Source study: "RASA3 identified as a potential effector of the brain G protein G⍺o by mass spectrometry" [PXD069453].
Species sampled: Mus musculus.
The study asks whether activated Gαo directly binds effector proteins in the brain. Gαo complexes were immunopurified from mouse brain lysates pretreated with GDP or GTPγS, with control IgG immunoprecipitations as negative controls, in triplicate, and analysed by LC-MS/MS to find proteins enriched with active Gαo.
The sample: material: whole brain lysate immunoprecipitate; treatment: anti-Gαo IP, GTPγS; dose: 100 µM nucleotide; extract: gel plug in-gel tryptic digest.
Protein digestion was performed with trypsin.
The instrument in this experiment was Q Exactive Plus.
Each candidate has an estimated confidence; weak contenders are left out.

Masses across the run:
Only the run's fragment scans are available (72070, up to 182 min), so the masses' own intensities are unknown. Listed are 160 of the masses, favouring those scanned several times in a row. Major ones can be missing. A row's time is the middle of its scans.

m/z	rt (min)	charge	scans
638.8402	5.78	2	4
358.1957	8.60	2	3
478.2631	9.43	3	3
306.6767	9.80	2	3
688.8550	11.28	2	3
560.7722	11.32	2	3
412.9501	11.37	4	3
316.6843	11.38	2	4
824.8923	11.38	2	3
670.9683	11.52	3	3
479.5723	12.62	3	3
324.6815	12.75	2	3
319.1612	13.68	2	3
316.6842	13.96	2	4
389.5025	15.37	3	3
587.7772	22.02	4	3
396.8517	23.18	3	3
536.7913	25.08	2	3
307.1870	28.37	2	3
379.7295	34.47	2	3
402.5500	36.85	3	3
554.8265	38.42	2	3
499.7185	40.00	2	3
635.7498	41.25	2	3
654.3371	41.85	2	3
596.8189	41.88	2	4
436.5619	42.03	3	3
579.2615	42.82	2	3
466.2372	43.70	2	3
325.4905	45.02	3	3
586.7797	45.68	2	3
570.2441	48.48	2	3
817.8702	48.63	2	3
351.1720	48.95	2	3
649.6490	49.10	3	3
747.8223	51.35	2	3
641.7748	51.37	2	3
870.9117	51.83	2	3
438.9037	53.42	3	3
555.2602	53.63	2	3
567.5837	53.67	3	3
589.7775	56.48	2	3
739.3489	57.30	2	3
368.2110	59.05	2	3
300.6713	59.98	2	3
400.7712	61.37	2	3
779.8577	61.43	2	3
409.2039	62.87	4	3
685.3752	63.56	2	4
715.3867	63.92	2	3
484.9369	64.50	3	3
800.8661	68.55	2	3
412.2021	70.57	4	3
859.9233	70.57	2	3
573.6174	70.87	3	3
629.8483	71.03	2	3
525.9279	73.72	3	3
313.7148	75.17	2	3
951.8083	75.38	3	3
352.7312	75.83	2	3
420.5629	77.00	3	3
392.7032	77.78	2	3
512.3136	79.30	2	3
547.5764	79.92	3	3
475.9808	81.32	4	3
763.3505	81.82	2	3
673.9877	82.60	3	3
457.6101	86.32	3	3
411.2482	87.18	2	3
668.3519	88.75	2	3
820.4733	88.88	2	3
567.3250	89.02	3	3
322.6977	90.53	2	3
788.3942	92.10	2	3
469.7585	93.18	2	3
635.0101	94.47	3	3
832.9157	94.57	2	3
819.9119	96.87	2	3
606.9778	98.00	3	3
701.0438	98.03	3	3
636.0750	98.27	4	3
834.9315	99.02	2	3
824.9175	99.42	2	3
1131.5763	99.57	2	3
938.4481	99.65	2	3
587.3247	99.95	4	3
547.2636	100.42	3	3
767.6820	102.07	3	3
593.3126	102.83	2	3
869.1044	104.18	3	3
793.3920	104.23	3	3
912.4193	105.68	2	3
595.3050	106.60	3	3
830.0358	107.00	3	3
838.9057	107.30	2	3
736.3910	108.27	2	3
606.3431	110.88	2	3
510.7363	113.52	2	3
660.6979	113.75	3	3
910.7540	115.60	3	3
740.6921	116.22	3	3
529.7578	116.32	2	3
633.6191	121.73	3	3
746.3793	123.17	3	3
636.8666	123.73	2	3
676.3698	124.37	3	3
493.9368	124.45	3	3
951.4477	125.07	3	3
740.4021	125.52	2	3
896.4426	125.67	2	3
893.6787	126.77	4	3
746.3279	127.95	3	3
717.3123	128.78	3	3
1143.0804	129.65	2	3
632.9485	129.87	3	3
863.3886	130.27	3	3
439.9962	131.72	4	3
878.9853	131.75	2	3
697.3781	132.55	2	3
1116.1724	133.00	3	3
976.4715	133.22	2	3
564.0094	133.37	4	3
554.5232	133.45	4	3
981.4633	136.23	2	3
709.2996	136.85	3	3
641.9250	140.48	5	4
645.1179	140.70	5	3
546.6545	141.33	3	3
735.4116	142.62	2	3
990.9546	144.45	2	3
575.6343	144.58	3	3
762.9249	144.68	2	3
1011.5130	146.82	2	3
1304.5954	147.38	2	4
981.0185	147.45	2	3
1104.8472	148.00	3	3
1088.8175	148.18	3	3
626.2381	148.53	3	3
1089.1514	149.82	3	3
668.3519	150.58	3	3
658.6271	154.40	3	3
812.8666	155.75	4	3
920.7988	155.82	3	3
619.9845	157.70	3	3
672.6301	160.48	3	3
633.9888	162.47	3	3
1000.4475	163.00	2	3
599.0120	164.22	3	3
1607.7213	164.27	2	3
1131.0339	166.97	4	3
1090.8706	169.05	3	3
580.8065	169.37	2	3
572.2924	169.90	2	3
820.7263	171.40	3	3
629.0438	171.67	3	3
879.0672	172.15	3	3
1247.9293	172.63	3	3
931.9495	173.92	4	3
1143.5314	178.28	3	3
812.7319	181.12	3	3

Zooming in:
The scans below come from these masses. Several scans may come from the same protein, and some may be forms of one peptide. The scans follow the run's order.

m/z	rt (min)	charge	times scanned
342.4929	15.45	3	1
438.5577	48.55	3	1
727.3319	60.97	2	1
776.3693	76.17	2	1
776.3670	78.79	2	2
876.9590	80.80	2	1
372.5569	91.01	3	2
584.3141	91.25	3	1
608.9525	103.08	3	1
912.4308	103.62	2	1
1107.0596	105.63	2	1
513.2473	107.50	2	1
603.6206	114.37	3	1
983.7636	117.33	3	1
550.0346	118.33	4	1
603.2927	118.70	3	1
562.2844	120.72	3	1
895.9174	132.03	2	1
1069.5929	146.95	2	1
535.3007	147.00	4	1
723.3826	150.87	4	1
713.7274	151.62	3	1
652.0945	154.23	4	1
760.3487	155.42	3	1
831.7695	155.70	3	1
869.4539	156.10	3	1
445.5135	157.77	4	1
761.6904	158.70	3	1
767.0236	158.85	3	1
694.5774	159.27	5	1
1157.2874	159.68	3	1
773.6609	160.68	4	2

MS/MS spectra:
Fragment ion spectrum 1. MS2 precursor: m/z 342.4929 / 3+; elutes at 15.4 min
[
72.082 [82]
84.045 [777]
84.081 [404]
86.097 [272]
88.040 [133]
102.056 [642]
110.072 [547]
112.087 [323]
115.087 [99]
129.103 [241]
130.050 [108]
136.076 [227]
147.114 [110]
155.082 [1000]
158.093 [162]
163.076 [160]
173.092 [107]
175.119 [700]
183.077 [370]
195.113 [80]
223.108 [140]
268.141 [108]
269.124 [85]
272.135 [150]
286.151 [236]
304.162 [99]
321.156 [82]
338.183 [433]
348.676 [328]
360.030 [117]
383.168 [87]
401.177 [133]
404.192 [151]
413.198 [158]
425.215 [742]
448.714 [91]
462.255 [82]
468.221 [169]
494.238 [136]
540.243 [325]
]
Assignments: 84.045 is imm. E-H2O; 102.056 is a(1); 112.087 is imm. R-NH3; 136.076 is imm. Y; 158.093 is y(1)-NH3; 173.092 is a(2); 175.119 is y(1); 183.077 is b(2)-H2O; 268.141 is internal-ER-H2O; 272.135 is internal-RN(deam); 286.151 is internal-ER; 321.156 is y(2)-NH3; 338.183 is y(2); 348.676 is y(5)(2+); 383.168 is internal-ERN(deam)-H2O; 401.177 is internal-ERN(deam); 404.192 is y(6)-H2O(2+); 413.198 is y(6)(2+); 425.215 is y(3); 448.714 is y(7)(2+); 468.221 is b(4)-H2O; 540.243 is y(4)
Leading candidate: EAERN(deam)SYR, 0.99

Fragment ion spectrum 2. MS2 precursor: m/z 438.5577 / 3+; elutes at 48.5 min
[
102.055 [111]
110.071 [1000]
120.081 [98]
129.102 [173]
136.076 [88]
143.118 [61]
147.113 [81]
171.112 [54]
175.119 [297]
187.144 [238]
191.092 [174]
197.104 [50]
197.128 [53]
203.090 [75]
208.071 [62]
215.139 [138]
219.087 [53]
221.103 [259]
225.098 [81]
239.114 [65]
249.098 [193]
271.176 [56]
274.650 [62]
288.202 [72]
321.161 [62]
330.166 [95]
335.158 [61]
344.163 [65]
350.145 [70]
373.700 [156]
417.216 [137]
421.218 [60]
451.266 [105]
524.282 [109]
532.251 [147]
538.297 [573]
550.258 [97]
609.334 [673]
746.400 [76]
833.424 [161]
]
Assignments: 102.055 is a(1); 110.071 is imm. H; 136.076 is imm. Y; 175.119 is y(1); 187.144 is internal-TL-CO; 197.104 is internal-SH-CO; 197.128 is internal-TL-H2O; 215.139 is internal-TL; 225.098 is internal-SH; 239.114 is a(2); 249.098 is b(2)-H2O; 271.176 is y(2)-NH3; 288.202 is y(2); 344.163 is b(6)-H2O(2+); 350.145 is b(3)-H2O; 373.700 is y(6)(2+); 417.216 is y(7)(2+); 451.266 is y(3); 524.282 is y(9)(2+); 538.297 is y(4); 550.258 is b(5)-H2O; 609.334 is y(5); 746.400 is y(6); 833.424 is y(7)
Leading candidate: (ac)-SHTLSHASYLR, 0.90

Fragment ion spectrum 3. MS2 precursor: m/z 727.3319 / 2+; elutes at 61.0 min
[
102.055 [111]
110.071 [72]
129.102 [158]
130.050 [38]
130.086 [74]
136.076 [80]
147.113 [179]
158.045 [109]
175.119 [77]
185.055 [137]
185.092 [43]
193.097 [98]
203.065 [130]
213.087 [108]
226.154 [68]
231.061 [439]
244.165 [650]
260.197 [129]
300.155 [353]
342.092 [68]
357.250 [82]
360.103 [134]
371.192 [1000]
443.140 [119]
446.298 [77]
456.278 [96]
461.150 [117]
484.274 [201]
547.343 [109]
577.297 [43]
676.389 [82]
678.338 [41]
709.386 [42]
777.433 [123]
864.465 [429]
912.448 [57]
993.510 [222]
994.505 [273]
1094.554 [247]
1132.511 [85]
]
Assignments: 102.055 is imm. E; 129.102 is y(1)-H2O; 130.086 is y(1)-NH3; 147.113 is y(1); 203.065 is a(2); 231.061 is b(2); 260.197 is y(2); 342.092 is b(3)-H2O; 360.103 is b(3); 443.140 is b(4)-H2O; 446.298 is y(4); 461.150 is b(4); 547.343 is y(5); 676.389 is y(6); 777.433 is y(7); 864.465 is y(8); 993.510 is y(9); 994.505 is y(9) iso1; 1094.554 is y(10)
Leading candidate: N(deam)DETESTETSVLK, 0.98

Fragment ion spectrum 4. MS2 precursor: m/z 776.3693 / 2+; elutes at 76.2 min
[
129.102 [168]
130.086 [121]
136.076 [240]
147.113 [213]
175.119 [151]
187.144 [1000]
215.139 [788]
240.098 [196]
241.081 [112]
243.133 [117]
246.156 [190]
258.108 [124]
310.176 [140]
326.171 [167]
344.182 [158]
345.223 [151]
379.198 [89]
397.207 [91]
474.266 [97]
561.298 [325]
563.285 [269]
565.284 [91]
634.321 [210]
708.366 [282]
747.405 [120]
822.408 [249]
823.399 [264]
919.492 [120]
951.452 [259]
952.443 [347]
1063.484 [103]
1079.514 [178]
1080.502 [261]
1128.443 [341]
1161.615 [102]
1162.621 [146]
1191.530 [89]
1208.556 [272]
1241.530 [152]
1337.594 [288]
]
Assignments: 175.119 is y(1); 187.144 is a(2); 215.139 is b(2); 240.098 is internal-EQ-H2O; 243.133 is internal-LE; 246.156 is y(2); 258.108 is internal-EQ; 326.171 is b(3)-H2O; 344.182 is b(3); 345.223 is y(3); 474.266 is y(4); 561.298 is y(5); 708.366 is y(6); 823.399 is y(7); 952.443 is y(8); 1080.502 is y(9); 1191.530 is y(10)-NH3; 1208.556 is y(10); 1337.594 is y(11)
Leading candidate: TLEQQEN(deam)FSEVAR, 0.45 or TLEQQ(deam)ENFSEVAR, 0.40 or TLEQ(deam)QENFSEVAR, 0.10

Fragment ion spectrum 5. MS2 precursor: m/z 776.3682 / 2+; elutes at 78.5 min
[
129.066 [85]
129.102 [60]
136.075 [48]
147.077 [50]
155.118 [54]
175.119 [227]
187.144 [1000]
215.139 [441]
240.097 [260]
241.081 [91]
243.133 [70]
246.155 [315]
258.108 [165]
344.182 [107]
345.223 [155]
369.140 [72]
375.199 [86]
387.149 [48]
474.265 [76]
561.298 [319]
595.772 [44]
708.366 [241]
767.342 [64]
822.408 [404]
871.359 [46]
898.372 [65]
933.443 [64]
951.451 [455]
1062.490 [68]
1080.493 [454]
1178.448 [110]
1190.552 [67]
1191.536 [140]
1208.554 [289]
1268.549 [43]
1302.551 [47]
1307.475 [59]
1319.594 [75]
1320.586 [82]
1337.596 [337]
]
Assignments: 175.119 is y(1); 187.144 is a(2); 215.139 is b(2); 240.097 is internal-EQ-H2O; 243.133 is internal-LE; 246.155 is y(2); 258.108 is internal-EQ; 344.182 is b(3); 345.223 is y(3); 369.140 is internal-EQQ(deam)-H2O; 387.149 is internal-EQQ(deam); 474.265 is y(4); 561.298 is y(5); 595.772 is y(10)-H2O(2+); 708.366 is y(6); 822.408 is y(7); 933.443 is y(8)-H2O; 951.451 is y(8); 1062.490 is y(9)-H2O; 1080.493 is y(9); 1208.554 is y(10); 1319.594 is y(11)-H2O; 1337.596 is y(11)
Leading candidate: TLEQQ(deam)ENFSEVAR, 0.99

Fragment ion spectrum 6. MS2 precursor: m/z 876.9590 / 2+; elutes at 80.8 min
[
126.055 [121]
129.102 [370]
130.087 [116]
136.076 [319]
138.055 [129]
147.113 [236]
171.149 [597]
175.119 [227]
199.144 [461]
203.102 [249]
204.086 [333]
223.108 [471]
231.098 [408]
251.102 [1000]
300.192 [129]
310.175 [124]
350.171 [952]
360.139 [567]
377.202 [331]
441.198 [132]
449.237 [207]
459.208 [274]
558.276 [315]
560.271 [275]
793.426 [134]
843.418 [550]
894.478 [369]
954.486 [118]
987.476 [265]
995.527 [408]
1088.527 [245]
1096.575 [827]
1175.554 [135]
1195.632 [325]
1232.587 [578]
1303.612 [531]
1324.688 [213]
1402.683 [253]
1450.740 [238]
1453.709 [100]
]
Assignments: 129.102 is y(1)-H2O; 130.087 is y(1)-NH3; 147.113 is y(1); 171.149 is a(2); 199.144 is b(2); 300.192 is b(3); 360.139 is internal-TEE; 377.202 is y(3); 459.208 is internal-VTEE; 558.276 is b(5); 793.426 is y(7); 894.478 is y(8); 995.527 is y(9); 1096.575 is y(10); 1195.632 is y(11); 1324.688 is y(12); 1453.709 is y(13)
Leading candidate: VVTEEVTTTTTTITEK, 0.99

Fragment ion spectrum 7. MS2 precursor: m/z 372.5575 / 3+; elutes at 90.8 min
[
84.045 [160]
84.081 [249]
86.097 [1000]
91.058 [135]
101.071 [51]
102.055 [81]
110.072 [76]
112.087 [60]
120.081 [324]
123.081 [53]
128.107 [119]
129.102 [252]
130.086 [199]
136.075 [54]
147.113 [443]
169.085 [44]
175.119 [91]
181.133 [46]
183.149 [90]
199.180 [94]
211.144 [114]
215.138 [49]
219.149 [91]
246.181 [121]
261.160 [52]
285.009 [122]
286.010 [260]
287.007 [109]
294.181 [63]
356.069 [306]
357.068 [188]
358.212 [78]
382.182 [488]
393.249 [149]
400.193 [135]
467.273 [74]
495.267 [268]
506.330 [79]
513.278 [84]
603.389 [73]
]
Assignments: 84.045 is imm. E-H2O; 84.081 is imm. K-NH3; 86.097 is imm. L/I; 102.055 is a(1); 112.087 is imm. R-NH3; 120.081 is imm. F; 129.102 is y(1)-H2O; 130.086 is y(1)-NH3; 147.113 is y(1); 183.149 is internal-LP-CO; 211.144 is internal-LP; 246.181 is y(2); 261.160 is internal-LF; 358.212 is internal-PLF; 382.182 is b(3)-H2O; 393.249 is y(3); 400.193 is b(3); 495.267 is b(4)-H2O; 506.330 is y(4); 513.278 is b(4); 603.389 is y(5)
Leading candidate: ENRLPLFVK, 0.99

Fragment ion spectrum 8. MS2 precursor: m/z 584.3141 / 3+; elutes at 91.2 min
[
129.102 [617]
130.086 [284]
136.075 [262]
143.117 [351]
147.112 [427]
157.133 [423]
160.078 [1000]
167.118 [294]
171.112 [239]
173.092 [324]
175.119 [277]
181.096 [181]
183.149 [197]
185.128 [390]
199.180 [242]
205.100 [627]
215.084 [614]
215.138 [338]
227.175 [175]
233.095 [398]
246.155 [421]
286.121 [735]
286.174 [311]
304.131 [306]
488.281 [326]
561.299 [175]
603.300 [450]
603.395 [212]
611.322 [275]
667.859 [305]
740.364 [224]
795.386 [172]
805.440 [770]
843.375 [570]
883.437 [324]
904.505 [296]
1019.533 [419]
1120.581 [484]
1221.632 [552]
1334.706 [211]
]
Assignments: 129.102 is y(1)-H2O; 130.086 is y(1)-NH3; 147.112 is y(1); 157.133 is internal-AI-CO; 173.092 is internal-TA; 185.128 is internal-AI; 199.180 is internal-IL-CO; 205.100 is a(2); 215.084 is b(2)-H2O; 215.138 is internal-LT; 227.175 is internal-IL; 233.095 is b(2); 286.121 is b(3)-H2O; 286.174 is internal-TAI; 304.131 is b(3); 611.322 is y(12)(2+); 667.859 is y(13)(2+); 805.440 is y(8); 904.505 is y(9); 1019.533 is y(10); 1120.581 is y(11); 1221.632 is y(12); 1334.706 is y(13)
Leading candidate: MTAILTTDVSDKAGSLK, 0.99

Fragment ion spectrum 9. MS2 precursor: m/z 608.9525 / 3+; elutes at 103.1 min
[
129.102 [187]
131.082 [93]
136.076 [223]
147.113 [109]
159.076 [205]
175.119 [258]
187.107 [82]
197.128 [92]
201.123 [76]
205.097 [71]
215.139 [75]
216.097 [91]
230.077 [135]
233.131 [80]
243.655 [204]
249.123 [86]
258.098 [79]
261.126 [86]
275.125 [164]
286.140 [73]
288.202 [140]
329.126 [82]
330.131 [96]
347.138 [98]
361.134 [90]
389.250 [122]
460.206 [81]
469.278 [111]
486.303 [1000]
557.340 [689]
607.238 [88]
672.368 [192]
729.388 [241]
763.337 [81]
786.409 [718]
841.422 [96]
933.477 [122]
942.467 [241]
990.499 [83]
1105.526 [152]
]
Assignments: 131.082 is a(2); 159.076 is b(2); 175.119 is y(1); 197.128 is internal-TL-H2O; 205.097 is internal-GF; 215.139 is internal-TL; 230.077 is internal-GGD; 233.131 is internal-M(ox)L-CO; 243.655 is y(4)(2+); 261.126 is internal-M(ox)L; 286.140 is internal-LN(deam)G; 288.202 is y(2); 361.134 is b(4); 389.250 is y(3); 460.206 is b(5); 469.278 is y(4)-NH3; 486.303 is y(4); 557.340 is y(5); 607.238 is b(6); 672.368 is y(6); 729.388 is y(7); 786.409 is y(8); 933.477 is y(9); 990.499 is y(10); 1105.526 is y(11)
Leading candidate: ASSDVM(ox)LN(deam)GFGGDAPTLR, 0.99

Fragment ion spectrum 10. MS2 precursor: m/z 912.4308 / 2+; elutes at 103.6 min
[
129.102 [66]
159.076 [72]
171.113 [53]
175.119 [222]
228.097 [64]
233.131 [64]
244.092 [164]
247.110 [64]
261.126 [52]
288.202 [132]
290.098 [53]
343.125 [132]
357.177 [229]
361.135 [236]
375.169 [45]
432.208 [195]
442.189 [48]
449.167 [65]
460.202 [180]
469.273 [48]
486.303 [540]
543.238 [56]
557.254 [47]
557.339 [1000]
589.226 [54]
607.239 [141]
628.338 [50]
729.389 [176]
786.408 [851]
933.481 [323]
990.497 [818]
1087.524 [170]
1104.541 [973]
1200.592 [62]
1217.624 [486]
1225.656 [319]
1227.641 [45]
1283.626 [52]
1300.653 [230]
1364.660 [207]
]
Compared with scan 9, the neutral mass is about 0.99 Da lighter. The peaks in common include scan 9's y(1), y(2), y(4), y(5), y(7), y(8), y(9) and y(10). Moved by the same mass: scan 9's y(11) to 1104.541.
Assignments: 159.076 is b(2); 175.119 is y(1); 228.097 is b(3)-H2O; 233.131 is internal-M(ox)L-CO; 244.092 is internal-GDA; 247.110 is internal-VM(ox); 261.126 is internal-M(ox)L; 288.202 is y(2); 290.098 is internal-SSD; 343.125 is b(4)-H2O; 361.135 is b(4); 375.169 is internal-M(ox)LN; 432.208 is a(5); 442.189 is b(5)-H2O; 449.167 is internal-SDVM(ox); 460.202 is b(5); 469.273 is y(4)-NH3; 486.303 is y(4); 543.238 is b(6)-CH4SO; 557.339 is y(5); 589.226 is b(6)-H2O; 607.239 is b(6); 729.389 is y(7); 786.408 is y(8); 933.481 is y(9); 990.497 is y(10); 1087.524 is y(11)-NH3; 1104.541 is y(11); 1200.592 is y(12)-NH3; 1217.624 is y(12); 1300.653 is y(13)-CH4SO; 1364.660 is y(13)
Leading candidate: ASSDVM(ox)LNGFGGDAPTLR, 0.99

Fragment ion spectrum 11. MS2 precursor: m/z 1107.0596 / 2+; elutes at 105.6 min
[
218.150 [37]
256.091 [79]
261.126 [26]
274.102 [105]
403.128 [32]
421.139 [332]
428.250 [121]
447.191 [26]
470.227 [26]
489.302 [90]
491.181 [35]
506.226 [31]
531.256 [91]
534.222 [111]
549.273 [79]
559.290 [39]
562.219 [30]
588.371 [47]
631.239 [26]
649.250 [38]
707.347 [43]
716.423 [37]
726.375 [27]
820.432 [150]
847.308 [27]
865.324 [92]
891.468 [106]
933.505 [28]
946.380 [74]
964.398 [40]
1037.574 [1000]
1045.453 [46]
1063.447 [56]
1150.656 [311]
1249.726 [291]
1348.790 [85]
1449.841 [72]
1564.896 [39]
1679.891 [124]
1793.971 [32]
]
Assignments: 218.150 is y(2); 256.091 is b(3)-H2O; 261.126 is internal-M(ox)I; 274.102 is b(3); 403.128 is b(4)-H2O; 421.139 is b(4); 447.191 is internal-AM(ox)ID; 470.227 is b(5)-CH4SO; 489.302 is y(5); 491.181 is internal-M(ox)IDD; 506.226 is a(5); 534.222 is b(5); 588.371 is y(6); 631.239 is b(6)-H2O; 649.250 is b(6); 716.423 is y(7); 847.308 is b(8)-H2O; 865.324 is b(8); 946.380 is b(9)-H2O; 964.398 is b(9); 1037.574 is y(10); 1045.453 is b(10)-H2O; 1150.656 is y(11); 1249.726 is y(12); 1348.790 is y(13); 1449.841 is y(14); 1679.891 is y(16)
Leading candidate: DSAM(ox)IDDTVVIPSHQVSALAK, 0.99

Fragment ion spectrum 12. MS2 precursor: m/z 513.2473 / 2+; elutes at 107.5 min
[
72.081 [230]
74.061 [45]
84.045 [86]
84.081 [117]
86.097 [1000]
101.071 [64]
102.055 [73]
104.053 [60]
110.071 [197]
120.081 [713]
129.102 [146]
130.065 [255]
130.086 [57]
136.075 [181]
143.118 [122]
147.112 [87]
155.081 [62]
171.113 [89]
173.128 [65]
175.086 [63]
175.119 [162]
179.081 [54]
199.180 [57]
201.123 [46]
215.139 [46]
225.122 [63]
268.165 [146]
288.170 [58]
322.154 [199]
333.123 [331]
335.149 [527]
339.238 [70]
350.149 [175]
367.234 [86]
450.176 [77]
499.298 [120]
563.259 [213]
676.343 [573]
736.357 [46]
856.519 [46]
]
Assignments: 86.097 is imm. L/I; 120.081 is imm. F; 175.119 is y(1); 322.154 is a(2); 335.149 is y(2); 350.149 is b(2); 450.176 is y(3); 563.259 is y(4); 676.343 is y(5)
Leading candidate: FW(ox)LIDC(cam)R, 0.75

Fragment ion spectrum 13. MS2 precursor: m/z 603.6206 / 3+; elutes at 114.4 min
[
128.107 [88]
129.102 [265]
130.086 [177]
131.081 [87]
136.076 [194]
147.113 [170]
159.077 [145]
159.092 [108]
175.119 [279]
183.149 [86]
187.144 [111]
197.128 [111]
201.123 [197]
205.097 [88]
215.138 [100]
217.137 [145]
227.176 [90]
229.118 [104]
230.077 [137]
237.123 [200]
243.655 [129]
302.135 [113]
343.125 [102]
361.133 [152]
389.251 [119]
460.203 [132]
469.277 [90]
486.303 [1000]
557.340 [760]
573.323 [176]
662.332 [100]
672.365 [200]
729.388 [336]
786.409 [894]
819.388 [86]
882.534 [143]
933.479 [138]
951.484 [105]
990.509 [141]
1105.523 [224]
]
Relative to scan 9, the neutral mass is about 16.00 Da lighter. The peaks in common include that scan's y(4)(2+), y(5), y(6), y(7), y(8), y(9), y(10) and y(11).
Assignments: 131.081 is a(2); 159.077 is b(2); 175.119 is y(1); 187.144 is internal-TL-CO; 197.128 is internal-TL-H2O; 201.123 is internal-LN(deam)-CO; 205.097 is internal-GF; 215.138 is internal-TL; 229.118 is internal-LN(deam); 230.077 is internal-GGD; 243.655 is y(4)(2+); 302.135 is internal-SDV; 343.125 is b(4)-H2O; 361.133 is b(4); 389.251 is y(3); 460.203 is b(5); 469.277 is y(4)-NH3; 486.303 is y(4); 557.340 is y(5); 672.365 is y(6); 729.388 is y(7); 786.409 is y(8); 933.479 is y(9); 990.509 is y(10); 1105.523 is y(11)
Leading candidate: ASSDVMLN(deam)GFGGDAPTLR, 0.98

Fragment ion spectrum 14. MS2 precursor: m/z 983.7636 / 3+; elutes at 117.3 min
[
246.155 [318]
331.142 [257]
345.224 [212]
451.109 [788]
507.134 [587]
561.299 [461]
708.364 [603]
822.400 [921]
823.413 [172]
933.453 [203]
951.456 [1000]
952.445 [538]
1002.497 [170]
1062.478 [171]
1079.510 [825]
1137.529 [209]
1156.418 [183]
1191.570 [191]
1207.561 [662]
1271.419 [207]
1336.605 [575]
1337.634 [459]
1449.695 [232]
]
Compared with scan 5, this peptide measures about 1397.55 Da heavier. Recurring here: that scan's y(2), y(3), y(5), y(6), y(7) and y(8).
Assignments: 246.155 is y(2); 345.224 is y(3); 451.109 is b(3); 561.299 is y(5); 708.364 is y(6); 822.400 is y(7); 933.453 is y(8)-H2O; 951.456 is y(8); 1002.497 is y(17)-NH3(2+); 1062.478 is y(9)-NH3; 1079.510 is y(9); 1156.418 is b(9); 1207.561 is y(10); 1271.419 is b(10); 1336.605 is y(11); 1449.695 is y(12)
Leading candidate: C(pyrocam)FC(cam)M(ox)TDDKVDKTLEQQENFSEVAR, 0.70

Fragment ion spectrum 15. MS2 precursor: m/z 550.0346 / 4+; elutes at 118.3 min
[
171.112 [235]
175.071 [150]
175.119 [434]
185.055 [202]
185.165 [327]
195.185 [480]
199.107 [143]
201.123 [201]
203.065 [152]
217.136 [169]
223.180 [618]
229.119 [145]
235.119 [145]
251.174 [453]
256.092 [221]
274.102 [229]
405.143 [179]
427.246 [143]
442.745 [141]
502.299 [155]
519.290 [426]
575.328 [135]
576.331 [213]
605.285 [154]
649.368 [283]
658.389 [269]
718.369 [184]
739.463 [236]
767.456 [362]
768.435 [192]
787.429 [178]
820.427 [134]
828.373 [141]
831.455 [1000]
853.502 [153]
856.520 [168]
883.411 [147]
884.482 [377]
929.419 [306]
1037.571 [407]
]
Relative to scan 11, this peptide measures about 16.00 Da lighter. Shared peaks include scan 11's b(3) and y(10). Shifted by that mass: scan 11's b(4) to 405.143.
Assignments: 175.071 is a(2); 185.055 is b(2)-H2O; 201.123 is y(2)-NH3; 203.065 is b(2); 256.092 is b(3)-H2O; 274.102 is b(3); 405.143 is b(4); 427.246 is y(8)(2+); 519.290 is y(10)(2+); 1037.571 is y(10)
Leading candidate: DSAMIDDTVVIPSHQVSALAK, 0.90
Probably mixed in: GPLRPFVPEQELLR, 3+, precursor 550.98. Ions: 175.119 is y(1); 658.389 is y(5); 767.456 is b(7); 787.429 is y(6); 884.482 is y(7)

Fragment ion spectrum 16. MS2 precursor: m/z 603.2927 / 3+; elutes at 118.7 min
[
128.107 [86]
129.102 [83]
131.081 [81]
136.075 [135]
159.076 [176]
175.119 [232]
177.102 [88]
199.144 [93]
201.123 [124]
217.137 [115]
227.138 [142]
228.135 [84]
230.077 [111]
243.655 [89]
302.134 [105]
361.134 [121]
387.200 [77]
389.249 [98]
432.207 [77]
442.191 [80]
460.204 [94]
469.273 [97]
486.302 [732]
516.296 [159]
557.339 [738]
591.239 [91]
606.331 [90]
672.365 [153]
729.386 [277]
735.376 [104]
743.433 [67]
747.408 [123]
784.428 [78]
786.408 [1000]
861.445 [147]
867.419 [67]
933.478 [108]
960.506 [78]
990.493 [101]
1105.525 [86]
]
Against scan 13, the neutral mass is about 0.98 Da lighter. The peaks in common include scan 13's y(4), y(4)(2+), y(5), y(6), y(7), y(8), y(9) and y(10).
Assignments: 131.081 is a(2); 159.076 is b(2); 175.119 is y(1); 228.135 is internal-LN; 230.077 is internal-GGD; 243.655 is y(4)(2+); 302.134 is internal-SDV; 361.134 is b(4); 389.249 is y(3); 432.207 is a(5); 442.191 is b(5)-H2O; 460.204 is b(5); 469.273 is y(4)-NH3; 486.302 is y(4); 557.339 is y(5); 591.239 is b(6); 672.365 is y(6); 729.386 is y(7); 786.408 is y(8); 933.478 is y(9); 990.493 is y(10)
Leading candidate: ASSDVMLNGFGGDAPTLR, 0.99

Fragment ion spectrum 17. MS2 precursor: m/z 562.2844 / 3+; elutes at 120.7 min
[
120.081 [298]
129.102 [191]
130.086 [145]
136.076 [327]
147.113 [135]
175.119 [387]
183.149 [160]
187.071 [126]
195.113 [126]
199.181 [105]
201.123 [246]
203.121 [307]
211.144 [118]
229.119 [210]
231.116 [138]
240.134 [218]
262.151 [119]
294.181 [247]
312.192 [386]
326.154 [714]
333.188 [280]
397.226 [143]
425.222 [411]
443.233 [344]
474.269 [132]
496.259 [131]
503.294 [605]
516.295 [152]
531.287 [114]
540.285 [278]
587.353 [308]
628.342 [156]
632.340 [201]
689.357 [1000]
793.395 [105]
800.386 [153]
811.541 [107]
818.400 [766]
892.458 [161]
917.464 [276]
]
Assignments: 175.119 is y(1); 183.149 is a(2); 187.071 is internal-EG; 195.113 is internal-PP; 201.123 is internal-VE-CO; 203.121 is internal-MV-CO; 211.144 is b(2); 229.119 is internal-VE; 231.116 is internal-MV; 262.151 is y(2); 294.181 is b(3)-H2O; 312.192 is b(3); 326.154 is internal-MPP; 333.188 is y(3); 425.222 is b(4)-H2O; 443.233 is b(4); 503.294 is y(5); 540.285 is b(5); 632.340 is y(6); 689.357 is y(7); 800.386 is y(8)-H2O; 818.400 is y(8); 917.464 is y(9)
Leading candidate: (+26)-LATMPPMVEGEGLASR, 0.90

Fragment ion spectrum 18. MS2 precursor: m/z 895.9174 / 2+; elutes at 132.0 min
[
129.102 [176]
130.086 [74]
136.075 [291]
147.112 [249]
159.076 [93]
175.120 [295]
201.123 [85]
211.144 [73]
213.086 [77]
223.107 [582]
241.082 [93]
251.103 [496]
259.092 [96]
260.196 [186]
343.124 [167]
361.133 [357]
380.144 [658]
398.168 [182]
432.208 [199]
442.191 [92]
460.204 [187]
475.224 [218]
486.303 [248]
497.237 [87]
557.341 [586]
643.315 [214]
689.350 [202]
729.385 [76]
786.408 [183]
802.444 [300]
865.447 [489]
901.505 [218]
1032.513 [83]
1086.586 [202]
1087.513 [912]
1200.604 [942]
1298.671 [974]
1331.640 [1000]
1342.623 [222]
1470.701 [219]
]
Relative to scan 16, this peptide measures about 17.04 Da lighter. Shared peaks include that scan's b(2), b(4), b(5), y(1), y(4), y(5), y(7) and y(8).
Assignments: 159.076 is b(2); 175.120 is y(1); 343.124 is b(4)-H2O; 361.133 is b(4); 432.208 is a(5); 442.191 is b(5)-H2O; 460.204 is b(5); 486.303 is y(4); 557.341 is y(5); 729.385 is y(7); 786.408 is y(8); 1087.513 is y(11); 1200.604 is y(12); 1331.640 is y(13)
Leading candidate: ASSDVMLN(-nh3)GFGGDAPTLR, 0.70

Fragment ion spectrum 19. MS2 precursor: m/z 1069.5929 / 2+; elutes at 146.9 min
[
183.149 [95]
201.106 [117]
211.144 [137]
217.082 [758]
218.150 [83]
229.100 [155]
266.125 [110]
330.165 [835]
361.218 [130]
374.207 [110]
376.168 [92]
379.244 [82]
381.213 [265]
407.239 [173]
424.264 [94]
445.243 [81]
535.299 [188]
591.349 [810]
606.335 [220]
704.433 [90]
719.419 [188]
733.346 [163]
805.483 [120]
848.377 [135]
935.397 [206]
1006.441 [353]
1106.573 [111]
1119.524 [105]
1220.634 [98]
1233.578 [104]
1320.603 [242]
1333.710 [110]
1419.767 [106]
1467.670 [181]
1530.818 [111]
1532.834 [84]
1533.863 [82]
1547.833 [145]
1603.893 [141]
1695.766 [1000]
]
Assignments: 218.150 is y(2); 374.207 is internal-PIY; 379.244 is a(4); 381.213 is y(3); 407.239 is b(4); 445.243 is internal-PIYA; 535.299 is b(5); 591.349 is y(5); 606.335 is b(6); 704.433 is y(6); 719.419 is b(7); 805.483 is y(7); 1106.573 is b(10); 1333.710 is b(12); 1419.767 is y(12); 1530.818 is b(14)-NH3; 1547.833 is b(14); 1603.893 is y(14)
Leading candidate: GLVHQAIC(cam)NLNITLPIYAK, 0.99

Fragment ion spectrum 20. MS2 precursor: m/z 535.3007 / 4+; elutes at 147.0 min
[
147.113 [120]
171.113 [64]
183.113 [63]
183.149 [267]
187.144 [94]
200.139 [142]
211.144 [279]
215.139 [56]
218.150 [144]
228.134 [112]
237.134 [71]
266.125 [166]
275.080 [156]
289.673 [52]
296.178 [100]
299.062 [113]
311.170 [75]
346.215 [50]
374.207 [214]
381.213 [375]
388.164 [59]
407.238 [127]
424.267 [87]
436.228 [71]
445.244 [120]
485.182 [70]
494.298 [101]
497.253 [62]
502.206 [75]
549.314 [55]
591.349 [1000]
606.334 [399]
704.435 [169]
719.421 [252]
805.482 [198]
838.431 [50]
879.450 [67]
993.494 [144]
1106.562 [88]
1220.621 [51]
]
Same neutral mass as scan 19, in a different charge state and at about the same time. Recurring here: scan 19's b(4), b(6), b(7), y(2), y(3), y(5), y(6) and y(7).
Assignments: 147.113 is y(1); 171.113 is b(2); 183.149 is internal-LP-CO; 187.144 is internal-IT-CO; 200.139 is y(2)-H2O; 211.144 is internal-LP; 215.139 is internal-IT; 218.150 is y(2); 228.134 is internal-NL; 237.134 is internal-VH; 266.125 is internal-HQ; 275.080 is internal-C(cam)N; 296.178 is y(5)(2+); 374.207 is internal-PIY; 381.213 is y(3); 388.164 is internal-IC(cam)N; 407.238 is b(4); 436.228 is internal-VHQA; 445.244 is internal-PIYA; 494.298 is y(4); 497.253 is b(9)(2+); 502.206 is internal-C(cam)NLN; 591.349 is y(5); 606.334 is b(6); 704.435 is y(6); 719.421 is b(7); 805.482 is y(7); 879.450 is b(8); 993.494 is b(9); 1220.621 is b(11)
Leading candidate: GLVHQAIC(cam)NLNITLPIYAK, 0.99

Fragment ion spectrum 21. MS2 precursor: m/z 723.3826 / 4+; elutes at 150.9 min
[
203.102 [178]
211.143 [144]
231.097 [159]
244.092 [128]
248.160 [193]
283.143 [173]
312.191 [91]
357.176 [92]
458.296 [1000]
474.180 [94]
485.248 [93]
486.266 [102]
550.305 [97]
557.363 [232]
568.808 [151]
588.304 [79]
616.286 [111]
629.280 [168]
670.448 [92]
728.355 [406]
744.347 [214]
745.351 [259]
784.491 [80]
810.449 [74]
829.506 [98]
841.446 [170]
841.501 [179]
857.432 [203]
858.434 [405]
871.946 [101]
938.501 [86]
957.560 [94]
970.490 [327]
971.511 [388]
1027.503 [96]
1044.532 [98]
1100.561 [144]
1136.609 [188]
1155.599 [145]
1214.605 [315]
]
Assignments: 211.143 is internal-PI; 248.160 is y(2); 312.191 is internal-PLT; 458.296 is y(4); 557.363 is y(5); 588.304 is internal-PIYVD; 670.448 is y(6); 728.355 is b(6); 784.491 is y(7); 841.446 is b(7); 871.946 is b(15)(2+); 970.490 is b(8); 1027.503 is b(9); 1155.599 is b(10)
Leading candidate: (ac)-SRDVEVLEGKPIYVDC(cam)FGNLVPLTK, 0.75

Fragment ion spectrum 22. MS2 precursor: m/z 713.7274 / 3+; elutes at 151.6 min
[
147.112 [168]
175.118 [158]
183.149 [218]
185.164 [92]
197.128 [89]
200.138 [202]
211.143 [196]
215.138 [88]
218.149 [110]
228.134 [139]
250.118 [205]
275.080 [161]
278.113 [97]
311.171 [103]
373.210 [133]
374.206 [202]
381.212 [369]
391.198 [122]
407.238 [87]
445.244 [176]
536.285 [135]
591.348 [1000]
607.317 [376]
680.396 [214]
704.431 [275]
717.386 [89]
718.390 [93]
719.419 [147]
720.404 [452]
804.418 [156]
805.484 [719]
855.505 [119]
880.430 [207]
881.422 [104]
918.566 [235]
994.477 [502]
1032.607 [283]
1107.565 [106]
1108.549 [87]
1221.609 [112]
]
Compared with scan 20, the neutral mass is about 0.99 Da heavier. The peaks in common include that scan's b(4), y(1), y(2), y(3), y(5), y(6) and y(7). Moved by the same mass: that scan's b(6) to 607.317, b(7) to 720.404, b(8) to 880.430, b(9) to 994.477, b(11) to 1221.609.
Assignments: 147.112 is y(1); 183.149 is internal-LP-CO; 197.128 is internal-IT-H2O; 200.138 is y(2)-H2O; 211.143 is internal-LP; 215.138 is internal-IT; 218.149 is y(2); 228.134 is internal-NL; 275.080 is internal-C(cam)N; 374.206 is internal-PIY; 381.212 is y(3); 407.238 is b(4); 445.244 is internal-PIYA; 536.285 is b(5); 591.348 is y(5); 607.317 is b(6); 704.431 is y(6); 720.404 is b(7); 805.484 is y(7); 880.430 is b(8); 918.566 is y(8); 994.477 is b(9); 1032.607 is y(9); 1107.565 is b(10); 1221.609 is b(11)
Leading candidate: GLVHQ(deam)AIC(cam)NLNITLPIYAK, 0.98

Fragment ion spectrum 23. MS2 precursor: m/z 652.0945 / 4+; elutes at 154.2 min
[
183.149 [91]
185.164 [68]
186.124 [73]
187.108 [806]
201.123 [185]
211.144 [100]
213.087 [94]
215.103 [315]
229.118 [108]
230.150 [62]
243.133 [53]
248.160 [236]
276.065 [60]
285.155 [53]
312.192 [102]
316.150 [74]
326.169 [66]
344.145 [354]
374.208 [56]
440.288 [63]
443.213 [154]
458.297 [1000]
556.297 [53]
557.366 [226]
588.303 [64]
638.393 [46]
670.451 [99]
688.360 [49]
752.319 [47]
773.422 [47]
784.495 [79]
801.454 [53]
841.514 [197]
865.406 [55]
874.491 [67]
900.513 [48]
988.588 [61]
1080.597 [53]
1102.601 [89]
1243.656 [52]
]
Assignments: 183.149 is internal-PI-CO; 186.124 is internal-GK; 187.108 is a(2); 201.123 is internal-VE-CO; 211.144 is internal-PI; 215.103 is b(2); 229.118 is internal-VE; 230.150 is y(2)-H2O; 243.133 is internal-LE; 248.160 is y(2); 276.065 is internal-DC(cam); 285.155 is internal-GNL; 312.192 is internal-PLT; 316.150 is a(3); 344.145 is b(3); 374.208 is internal-PIY; 440.288 is y(4)-H2O; 443.213 is b(4); 458.297 is y(4); 556.297 is b(5); 557.366 is y(5); 588.303 is internal-PIYVD; 670.451 is y(6); 784.495 is y(7); 841.514 is y(8); 988.588 is y(9); 1080.597 is b(10); 1243.656 is b(11)
Leading candidate: DVEVLEGKPIYVDC(cam)FGNLVPLTK, 0.99

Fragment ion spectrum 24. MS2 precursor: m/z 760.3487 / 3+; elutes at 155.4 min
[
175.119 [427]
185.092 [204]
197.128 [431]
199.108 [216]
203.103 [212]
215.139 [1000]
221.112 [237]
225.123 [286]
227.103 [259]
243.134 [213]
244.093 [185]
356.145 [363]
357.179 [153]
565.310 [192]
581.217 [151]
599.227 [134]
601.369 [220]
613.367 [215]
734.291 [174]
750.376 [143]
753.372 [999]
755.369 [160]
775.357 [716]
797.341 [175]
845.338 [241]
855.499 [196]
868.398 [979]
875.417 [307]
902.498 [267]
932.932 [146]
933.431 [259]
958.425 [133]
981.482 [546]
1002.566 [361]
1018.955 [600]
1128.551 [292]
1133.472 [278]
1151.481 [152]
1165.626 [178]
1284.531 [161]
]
Assignments: -
Leading candidate: no reliable match

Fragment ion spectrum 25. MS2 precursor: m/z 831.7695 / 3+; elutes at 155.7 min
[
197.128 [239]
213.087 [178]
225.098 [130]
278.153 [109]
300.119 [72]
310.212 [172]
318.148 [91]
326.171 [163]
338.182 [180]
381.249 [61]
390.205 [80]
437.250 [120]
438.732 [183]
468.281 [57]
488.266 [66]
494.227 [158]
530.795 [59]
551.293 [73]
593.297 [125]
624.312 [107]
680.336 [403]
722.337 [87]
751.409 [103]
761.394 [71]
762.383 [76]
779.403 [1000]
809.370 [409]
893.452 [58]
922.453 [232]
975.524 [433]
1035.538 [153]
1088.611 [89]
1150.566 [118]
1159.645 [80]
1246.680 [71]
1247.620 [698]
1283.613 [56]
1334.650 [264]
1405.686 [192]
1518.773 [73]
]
Assignments: 197.128 is internal-VP; 213.087 is internal-PD; 225.098 is b(2); 278.153 is y(2); 300.119 is internal-SPD; 310.212 is internal-PVL; 326.171 is internal-EVP; 338.182 is b(3); 381.249 is internal-PVLA; 390.205 is b(7)(2+); 437.250 is b(4); 438.732 is b(8)(2+); 468.281 is internal-PVLAS; 488.266 is b(9)(2+); 494.227 is y(4); 551.293 is b(5); 593.297 is y(5); 624.312 is y(11)(2+); 680.336 is b(6); 722.337 is y(6); 751.409 is a(7); 761.394 is b(7)-H2O; 762.383 is b(7)-NH3; 779.403 is b(7); 809.370 is y(7); 922.453 is y(8); 975.524 is b(9); 1035.538 is y(9); 1088.611 is b(10); 1150.566 is y(10); 1159.645 is b(11); 1246.680 is b(12); 1247.620 is y(11); 1334.650 is y(12); 1405.686 is y(13); 1518.773 is y(14)
Leading candidate: SHLVNEVPVLASPDLLSEVSEMK, 0.99

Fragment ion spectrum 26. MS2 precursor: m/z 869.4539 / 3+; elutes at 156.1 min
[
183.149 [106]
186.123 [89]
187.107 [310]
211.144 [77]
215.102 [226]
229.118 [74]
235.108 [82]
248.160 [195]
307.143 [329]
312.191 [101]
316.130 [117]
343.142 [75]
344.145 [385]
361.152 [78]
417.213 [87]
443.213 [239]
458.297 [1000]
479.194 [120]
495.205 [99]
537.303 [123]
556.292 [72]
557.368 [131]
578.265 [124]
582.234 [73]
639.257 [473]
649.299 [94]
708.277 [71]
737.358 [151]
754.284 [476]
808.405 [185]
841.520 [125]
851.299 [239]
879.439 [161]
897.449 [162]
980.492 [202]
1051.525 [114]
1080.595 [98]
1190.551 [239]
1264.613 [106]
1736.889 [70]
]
Assignments: 187.107 is a(2); 215.102 is b(2); 248.160 is y(2); 312.191 is internal-PLT; 344.145 is b(3); 443.213 is b(4); 458.297 is y(4); 556.292 is b(5); 557.368 is y(5); 1080.595 is b(10); 1264.613 is y(11); 1736.889 is y(15)
Leading candidate: DVEVLEGKPIYVDC(cam)FGN(deam)LVPLTK, 0.30 or DVEVLEGKPIYVDC(cam)FGNLVPLTK with an M+1 precursor, 0.05

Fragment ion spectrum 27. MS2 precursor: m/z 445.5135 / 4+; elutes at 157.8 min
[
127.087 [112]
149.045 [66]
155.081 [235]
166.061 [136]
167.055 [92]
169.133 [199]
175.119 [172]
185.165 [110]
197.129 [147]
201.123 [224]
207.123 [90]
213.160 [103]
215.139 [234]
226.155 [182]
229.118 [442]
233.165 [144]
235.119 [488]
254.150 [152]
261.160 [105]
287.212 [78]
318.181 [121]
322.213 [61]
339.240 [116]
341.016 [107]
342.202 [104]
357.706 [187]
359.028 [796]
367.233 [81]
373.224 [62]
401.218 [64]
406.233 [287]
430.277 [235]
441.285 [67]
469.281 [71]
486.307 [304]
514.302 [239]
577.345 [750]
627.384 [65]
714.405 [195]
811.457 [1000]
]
Assignments: 127.087 is internal-GP-CO; 155.081 is internal-GP; 169.133 is internal-PV-CO; 175.119 is y(1); 185.165 is internal-VI-CO; 197.129 is internal-PV; 201.123 is internal-VE-CO; 207.123 is internal-PH-CO; 213.160 is internal-VI; 229.118 is internal-VE; 233.165 is a(2); 235.119 is internal-PH; 254.150 is internal-GPV; 261.160 is b(2); 318.181 is b(3); 342.202 is internal-IVE; 357.706 is y(6)(2+); 367.233 is internal-LGPV; 406.233 is y(7)(2+); 430.277 is y(4); 486.307 is a(5); 514.302 is b(5); 577.345 is y(5); 627.384 is b(6); 714.405 is y(6); 811.457 is y(7)
Leading candidate: FLGPVIVEIPHFAALR, 0.99

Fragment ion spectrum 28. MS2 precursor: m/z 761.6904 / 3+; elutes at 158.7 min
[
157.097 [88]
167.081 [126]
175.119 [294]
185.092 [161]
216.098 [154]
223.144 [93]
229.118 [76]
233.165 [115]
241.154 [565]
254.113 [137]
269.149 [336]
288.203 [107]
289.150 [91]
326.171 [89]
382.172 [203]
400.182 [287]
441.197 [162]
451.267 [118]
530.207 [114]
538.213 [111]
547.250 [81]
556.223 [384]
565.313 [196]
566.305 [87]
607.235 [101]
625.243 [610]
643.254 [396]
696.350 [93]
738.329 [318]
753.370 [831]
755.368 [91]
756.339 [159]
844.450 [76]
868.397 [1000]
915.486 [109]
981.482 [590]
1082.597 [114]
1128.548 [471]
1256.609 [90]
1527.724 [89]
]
Assignments: 157.097 is internal-PS-CO; 167.081 is internal-PS-H2O; 175.119 is y(1); 185.092 is internal-PS; 216.098 is internal-SQ; 229.118 is internal-LD; 241.154 is a(2); 269.149 is b(2); 288.203 is y(2); 326.171 is b(3); 400.182 is internal-PSSQ; 441.197 is b(4); 451.267 is y(3); 538.213 is b(5)-H2O; 547.250 is internal-PSSQF; 556.223 is b(5); 565.313 is y(4); 625.243 is b(6)-H2O; 643.254 is b(6); 696.350 is y(5); 738.329 is b(7)-H2O; 753.370 is y(6); 755.368 is y(13)-H2O(2+); 756.339 is b(7); 868.397 is y(7); 981.482 is y(8); 1128.548 is y(9); 1256.609 is y(10); 1527.724 is y(13)
Leading candidate: (+26)-ELGDDSLPSSQFLDGMNYLR, 0.90

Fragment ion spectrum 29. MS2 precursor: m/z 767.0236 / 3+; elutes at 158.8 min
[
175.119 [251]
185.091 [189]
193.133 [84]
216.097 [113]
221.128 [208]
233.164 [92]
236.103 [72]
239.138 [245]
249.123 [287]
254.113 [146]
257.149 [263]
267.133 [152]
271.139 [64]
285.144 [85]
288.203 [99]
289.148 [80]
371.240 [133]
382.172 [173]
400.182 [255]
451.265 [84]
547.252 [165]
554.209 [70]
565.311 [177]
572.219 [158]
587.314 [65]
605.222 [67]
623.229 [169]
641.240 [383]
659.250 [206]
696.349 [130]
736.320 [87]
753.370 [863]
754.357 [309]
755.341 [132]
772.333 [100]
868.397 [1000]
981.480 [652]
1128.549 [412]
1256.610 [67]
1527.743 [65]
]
Relative to scan 28, this peptide measures about 16.00 Da heavier. Recurring here: that scan's y(3), y(4), y(5), y(6), y(7), y(8), y(9) and y(10). Moved by the same mass: that scan's b(2) to 285.144, b(5) to 572.219, b(6) to 659.250, b(7) to 772.333.
Assignments: 175.119 is y(1); 185.091 is internal-PS; 216.097 is internal-SQ; 257.149 is a(2); 267.133 is b(2)-H2O; 285.144 is b(2); 288.203 is y(2); 400.182 is internal-PSSQ; 451.265 is y(3); 547.252 is internal-PSSQF; 554.209 is b(5)-H2O; 565.311 is y(4); 572.219 is b(5); 641.240 is b(6)-H2O; 659.250 is b(6); 696.349 is y(5); 753.370 is y(6); 772.333 is b(7); 868.397 is y(7); 981.480 is y(8); 1128.549 is y(9); 1256.610 is y(10)
Leading candidate: (ac)-ELGDDSLPSSQFLDGMNYLR, 0.85

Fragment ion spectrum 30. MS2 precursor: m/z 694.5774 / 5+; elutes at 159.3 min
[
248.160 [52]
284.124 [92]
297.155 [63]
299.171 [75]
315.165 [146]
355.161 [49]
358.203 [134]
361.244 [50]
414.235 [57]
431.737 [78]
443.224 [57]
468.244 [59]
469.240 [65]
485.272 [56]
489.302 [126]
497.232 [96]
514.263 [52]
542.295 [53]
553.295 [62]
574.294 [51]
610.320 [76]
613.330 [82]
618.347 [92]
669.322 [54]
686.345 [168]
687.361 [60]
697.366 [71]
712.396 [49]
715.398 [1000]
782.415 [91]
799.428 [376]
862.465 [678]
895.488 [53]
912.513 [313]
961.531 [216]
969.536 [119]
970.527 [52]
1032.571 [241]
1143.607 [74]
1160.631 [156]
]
Assignments: 248.160 is y(2); 284.124 is internal-GPE; 297.155 is internal-SNL-H2O; 299.171 is internal-VQA; 315.165 is internal-SNL; 355.161 is internal-PEGA; 358.203 is y(7)(2+); 361.244 is y(3); 414.235 is internal-VVSQ; 431.737 is y(8)(2+); 443.224 is internal-SQVQ; 468.244 is b(4)-NH3; 485.272 is b(4); 489.302 is y(5); 553.295 is internal-PEGGVL; 618.347 is y(6); 669.322 is b(6)-NH3; 686.345 is b(6); 715.398 is y(7); 799.428 is b(7); 862.465 is y(8); 895.488 is b(8)-NH3; 912.513 is b(8); 961.531 is y(9); 969.536 is b(9); 1032.571 is y(10); 1143.607 is y(11)-NH3; 1160.631 is y(11)
Leading candidate: IKQDSNLIGPEGGVLSSTVVSQVQAVFPEGALTK, 0.90

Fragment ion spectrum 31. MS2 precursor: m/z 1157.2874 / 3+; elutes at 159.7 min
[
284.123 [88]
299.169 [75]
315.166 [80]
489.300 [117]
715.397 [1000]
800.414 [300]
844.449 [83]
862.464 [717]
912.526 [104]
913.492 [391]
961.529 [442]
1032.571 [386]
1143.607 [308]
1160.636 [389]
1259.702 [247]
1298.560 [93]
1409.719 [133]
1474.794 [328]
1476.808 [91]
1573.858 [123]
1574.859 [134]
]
Compared with scan 30, this peptide measures about 0.99 Da heavier. Recurring here: that scan's y(5), y(7), y(8), y(9), y(10) and y(11). Moved by the same mass: scan 30's b(7) to 800.414, b(8) to 913.492.
Assignments: 284.123 is internal-GPE; 299.169 is internal-VQA; 315.166 is internal-VSQ; 489.300 is y(5); 715.397 is y(7); 800.414 is b(7); 844.449 is y(8)-H2O; 862.464 is y(8); 913.492 is b(8); 961.529 is y(9); 1032.571 is y(10); 1143.607 is y(11)-NH3; 1160.636 is y(11); 1259.702 is y(12); 1409.719 is b(14); 1474.794 is y(14); 1573.858 is y(15); 1574.859 is y(15) iso1
Leading candidate: IKQDSN(deam)LIGPEGGVLSSTVVSQVQAVFPEGALTK, 0.55 or IKQ(deam)DSNLIGPEGGVLSSTVVSQVQAVFPEGALTK, 0.30

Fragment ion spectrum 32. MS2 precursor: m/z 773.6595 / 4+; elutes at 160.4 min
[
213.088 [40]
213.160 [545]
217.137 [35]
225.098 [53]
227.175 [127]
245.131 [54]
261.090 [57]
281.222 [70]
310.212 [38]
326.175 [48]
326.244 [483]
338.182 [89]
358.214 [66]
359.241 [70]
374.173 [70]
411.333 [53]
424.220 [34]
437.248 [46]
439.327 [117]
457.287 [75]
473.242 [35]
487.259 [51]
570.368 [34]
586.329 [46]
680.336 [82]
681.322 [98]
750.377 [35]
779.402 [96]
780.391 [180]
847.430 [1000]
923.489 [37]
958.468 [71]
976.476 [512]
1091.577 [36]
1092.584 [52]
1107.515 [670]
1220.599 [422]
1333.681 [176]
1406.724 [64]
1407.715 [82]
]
Compared with scan 25, the neutral mass is about 598.32 Da heavier. The peaks in common include that scan's b(2), b(3) and b(4).
Assignments: 225.098 is b(2); 338.182 is b(3); 437.248 is b(4); 681.322 is b(6); 780.391 is b(7); 1091.577 is y(9); 1406.724 is y(12); 1407.715 is b(26)-H2O(2+)
Leading candidate: SHLVN(deam)EVPVLASPDLLSEVSEMKQDLIK, 0.50

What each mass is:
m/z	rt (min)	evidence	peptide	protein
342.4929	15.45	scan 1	EAERN(deam)SYR	Ank2
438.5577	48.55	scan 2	(ac)-SHTLSHASYLR	Ank2
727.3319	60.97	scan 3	N(deam)DETESTETSVLK	Ank2
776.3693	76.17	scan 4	TLEQQEN(deam)FSEVAR (site uncertain)	Ank2
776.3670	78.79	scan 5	TLEQQ(deam)ENFSEVAR	Ank2
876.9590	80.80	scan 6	VVTEEVTTTTTTITEK	Ank2
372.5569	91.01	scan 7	ENRLPLFVK	Ank2
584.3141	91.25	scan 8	MTAILTTDVSDKAGSLK	Ank2
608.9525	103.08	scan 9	ASSDVM(ox)LN(deam)GFGGDAPTLR	Ank2
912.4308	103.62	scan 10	ASSDVM(ox)LNGFGGDAPTLR	Ank2
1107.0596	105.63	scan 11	DSAM(ox)IDDTVVIPSHQVSALAK	Ank2
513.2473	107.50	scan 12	FW(ox)LIDC(cam)R (uncertain)	Ank2, if the peptide is right
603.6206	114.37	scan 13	ASSDVMLN(deam)GFGGDAPTLR	Ank2
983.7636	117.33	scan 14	C(pyrocam)FC(cam)M(ox)TDDKVDKTLEQQENFSEVAR (uncertain)	Ank2, if the peptide is right
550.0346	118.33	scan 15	DSAMIDDTVVIPSHQVSALAK	Ank2
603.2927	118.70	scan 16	ASSDVMLNGFGGDAPTLR	Ank2
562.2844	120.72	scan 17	(+26)-LATMPPMVEGEGLASR	Ank2
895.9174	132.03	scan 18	ASSDVMLN(-nh3)GFGGDAPTLR (uncertain)	Ank2, if the peptide is right
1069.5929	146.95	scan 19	GLVHQAIC(cam)NLNITLPIYAK	Ank2
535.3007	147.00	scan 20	GLVHQAIC(cam)NLNITLPIYAK	Ank2
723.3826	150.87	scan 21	(ac)-SRDVEVLEGKPIYVDC(cam)FGNLVPLTK (uncertain)	Ank2, if the peptide is right
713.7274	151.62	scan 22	GLVHQ(deam)AIC(cam)NLNITLPIYAK	Ank2
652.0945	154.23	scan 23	DVEVLEGKPIYVDC(cam)FGNLVPLTK	Ank2
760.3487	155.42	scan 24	not assigned	-
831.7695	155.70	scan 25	SHLVNEVPVLASPDLLSEVSEMK	Ank2
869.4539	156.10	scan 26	DVEVLEGKPIYVDC(cam)FGN(deam)LVPLTK (only a guess)	Ank2, if the peptide is right
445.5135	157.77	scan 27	FLGPVIVEIPHFAALR	Ank2
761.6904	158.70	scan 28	(+26)-ELGDDSLPSSQFLDGMNYLR	Ank2
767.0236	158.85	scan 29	(ac)-ELGDDSLPSSQFLDGMNYLR	Ank2
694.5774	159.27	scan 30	IKQDSNLIGPEGGVLSSTVVSQVQAVFPEGALTK	Ank2
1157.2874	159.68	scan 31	IKQDSN(deam)LIGPEGGVLSSTVVSQVQAVFPEGALTK (site uncertain)	Ank2
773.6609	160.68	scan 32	SHLVN(deam)EVPVLASPDLLSEVSEMKQDLIK (uncertain)	Ank2, if the peptide is right

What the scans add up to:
- Scans 1, 2, 3, 4, 5, 6, 7, 8, 9, 10, 11, 13, 15, 16, 17, 19, 20, 22, 23, 25, 27, 28, 29, 30 and 31: 16 peptides of Ankyrin-2 (Ank2, Q8C8R3). These scans cover residues 815-830, 869-888, 907-946, 1014-1029, 1040-1055, 1124-1157, 1209-1226, 1324-1336, 1339-1361, 1375-1383, 1406-1424, 1443-1478 and 1484-1500 of its 3898 residues. Scans 12, 14, 18, 21, 26 and 32 may belong here too.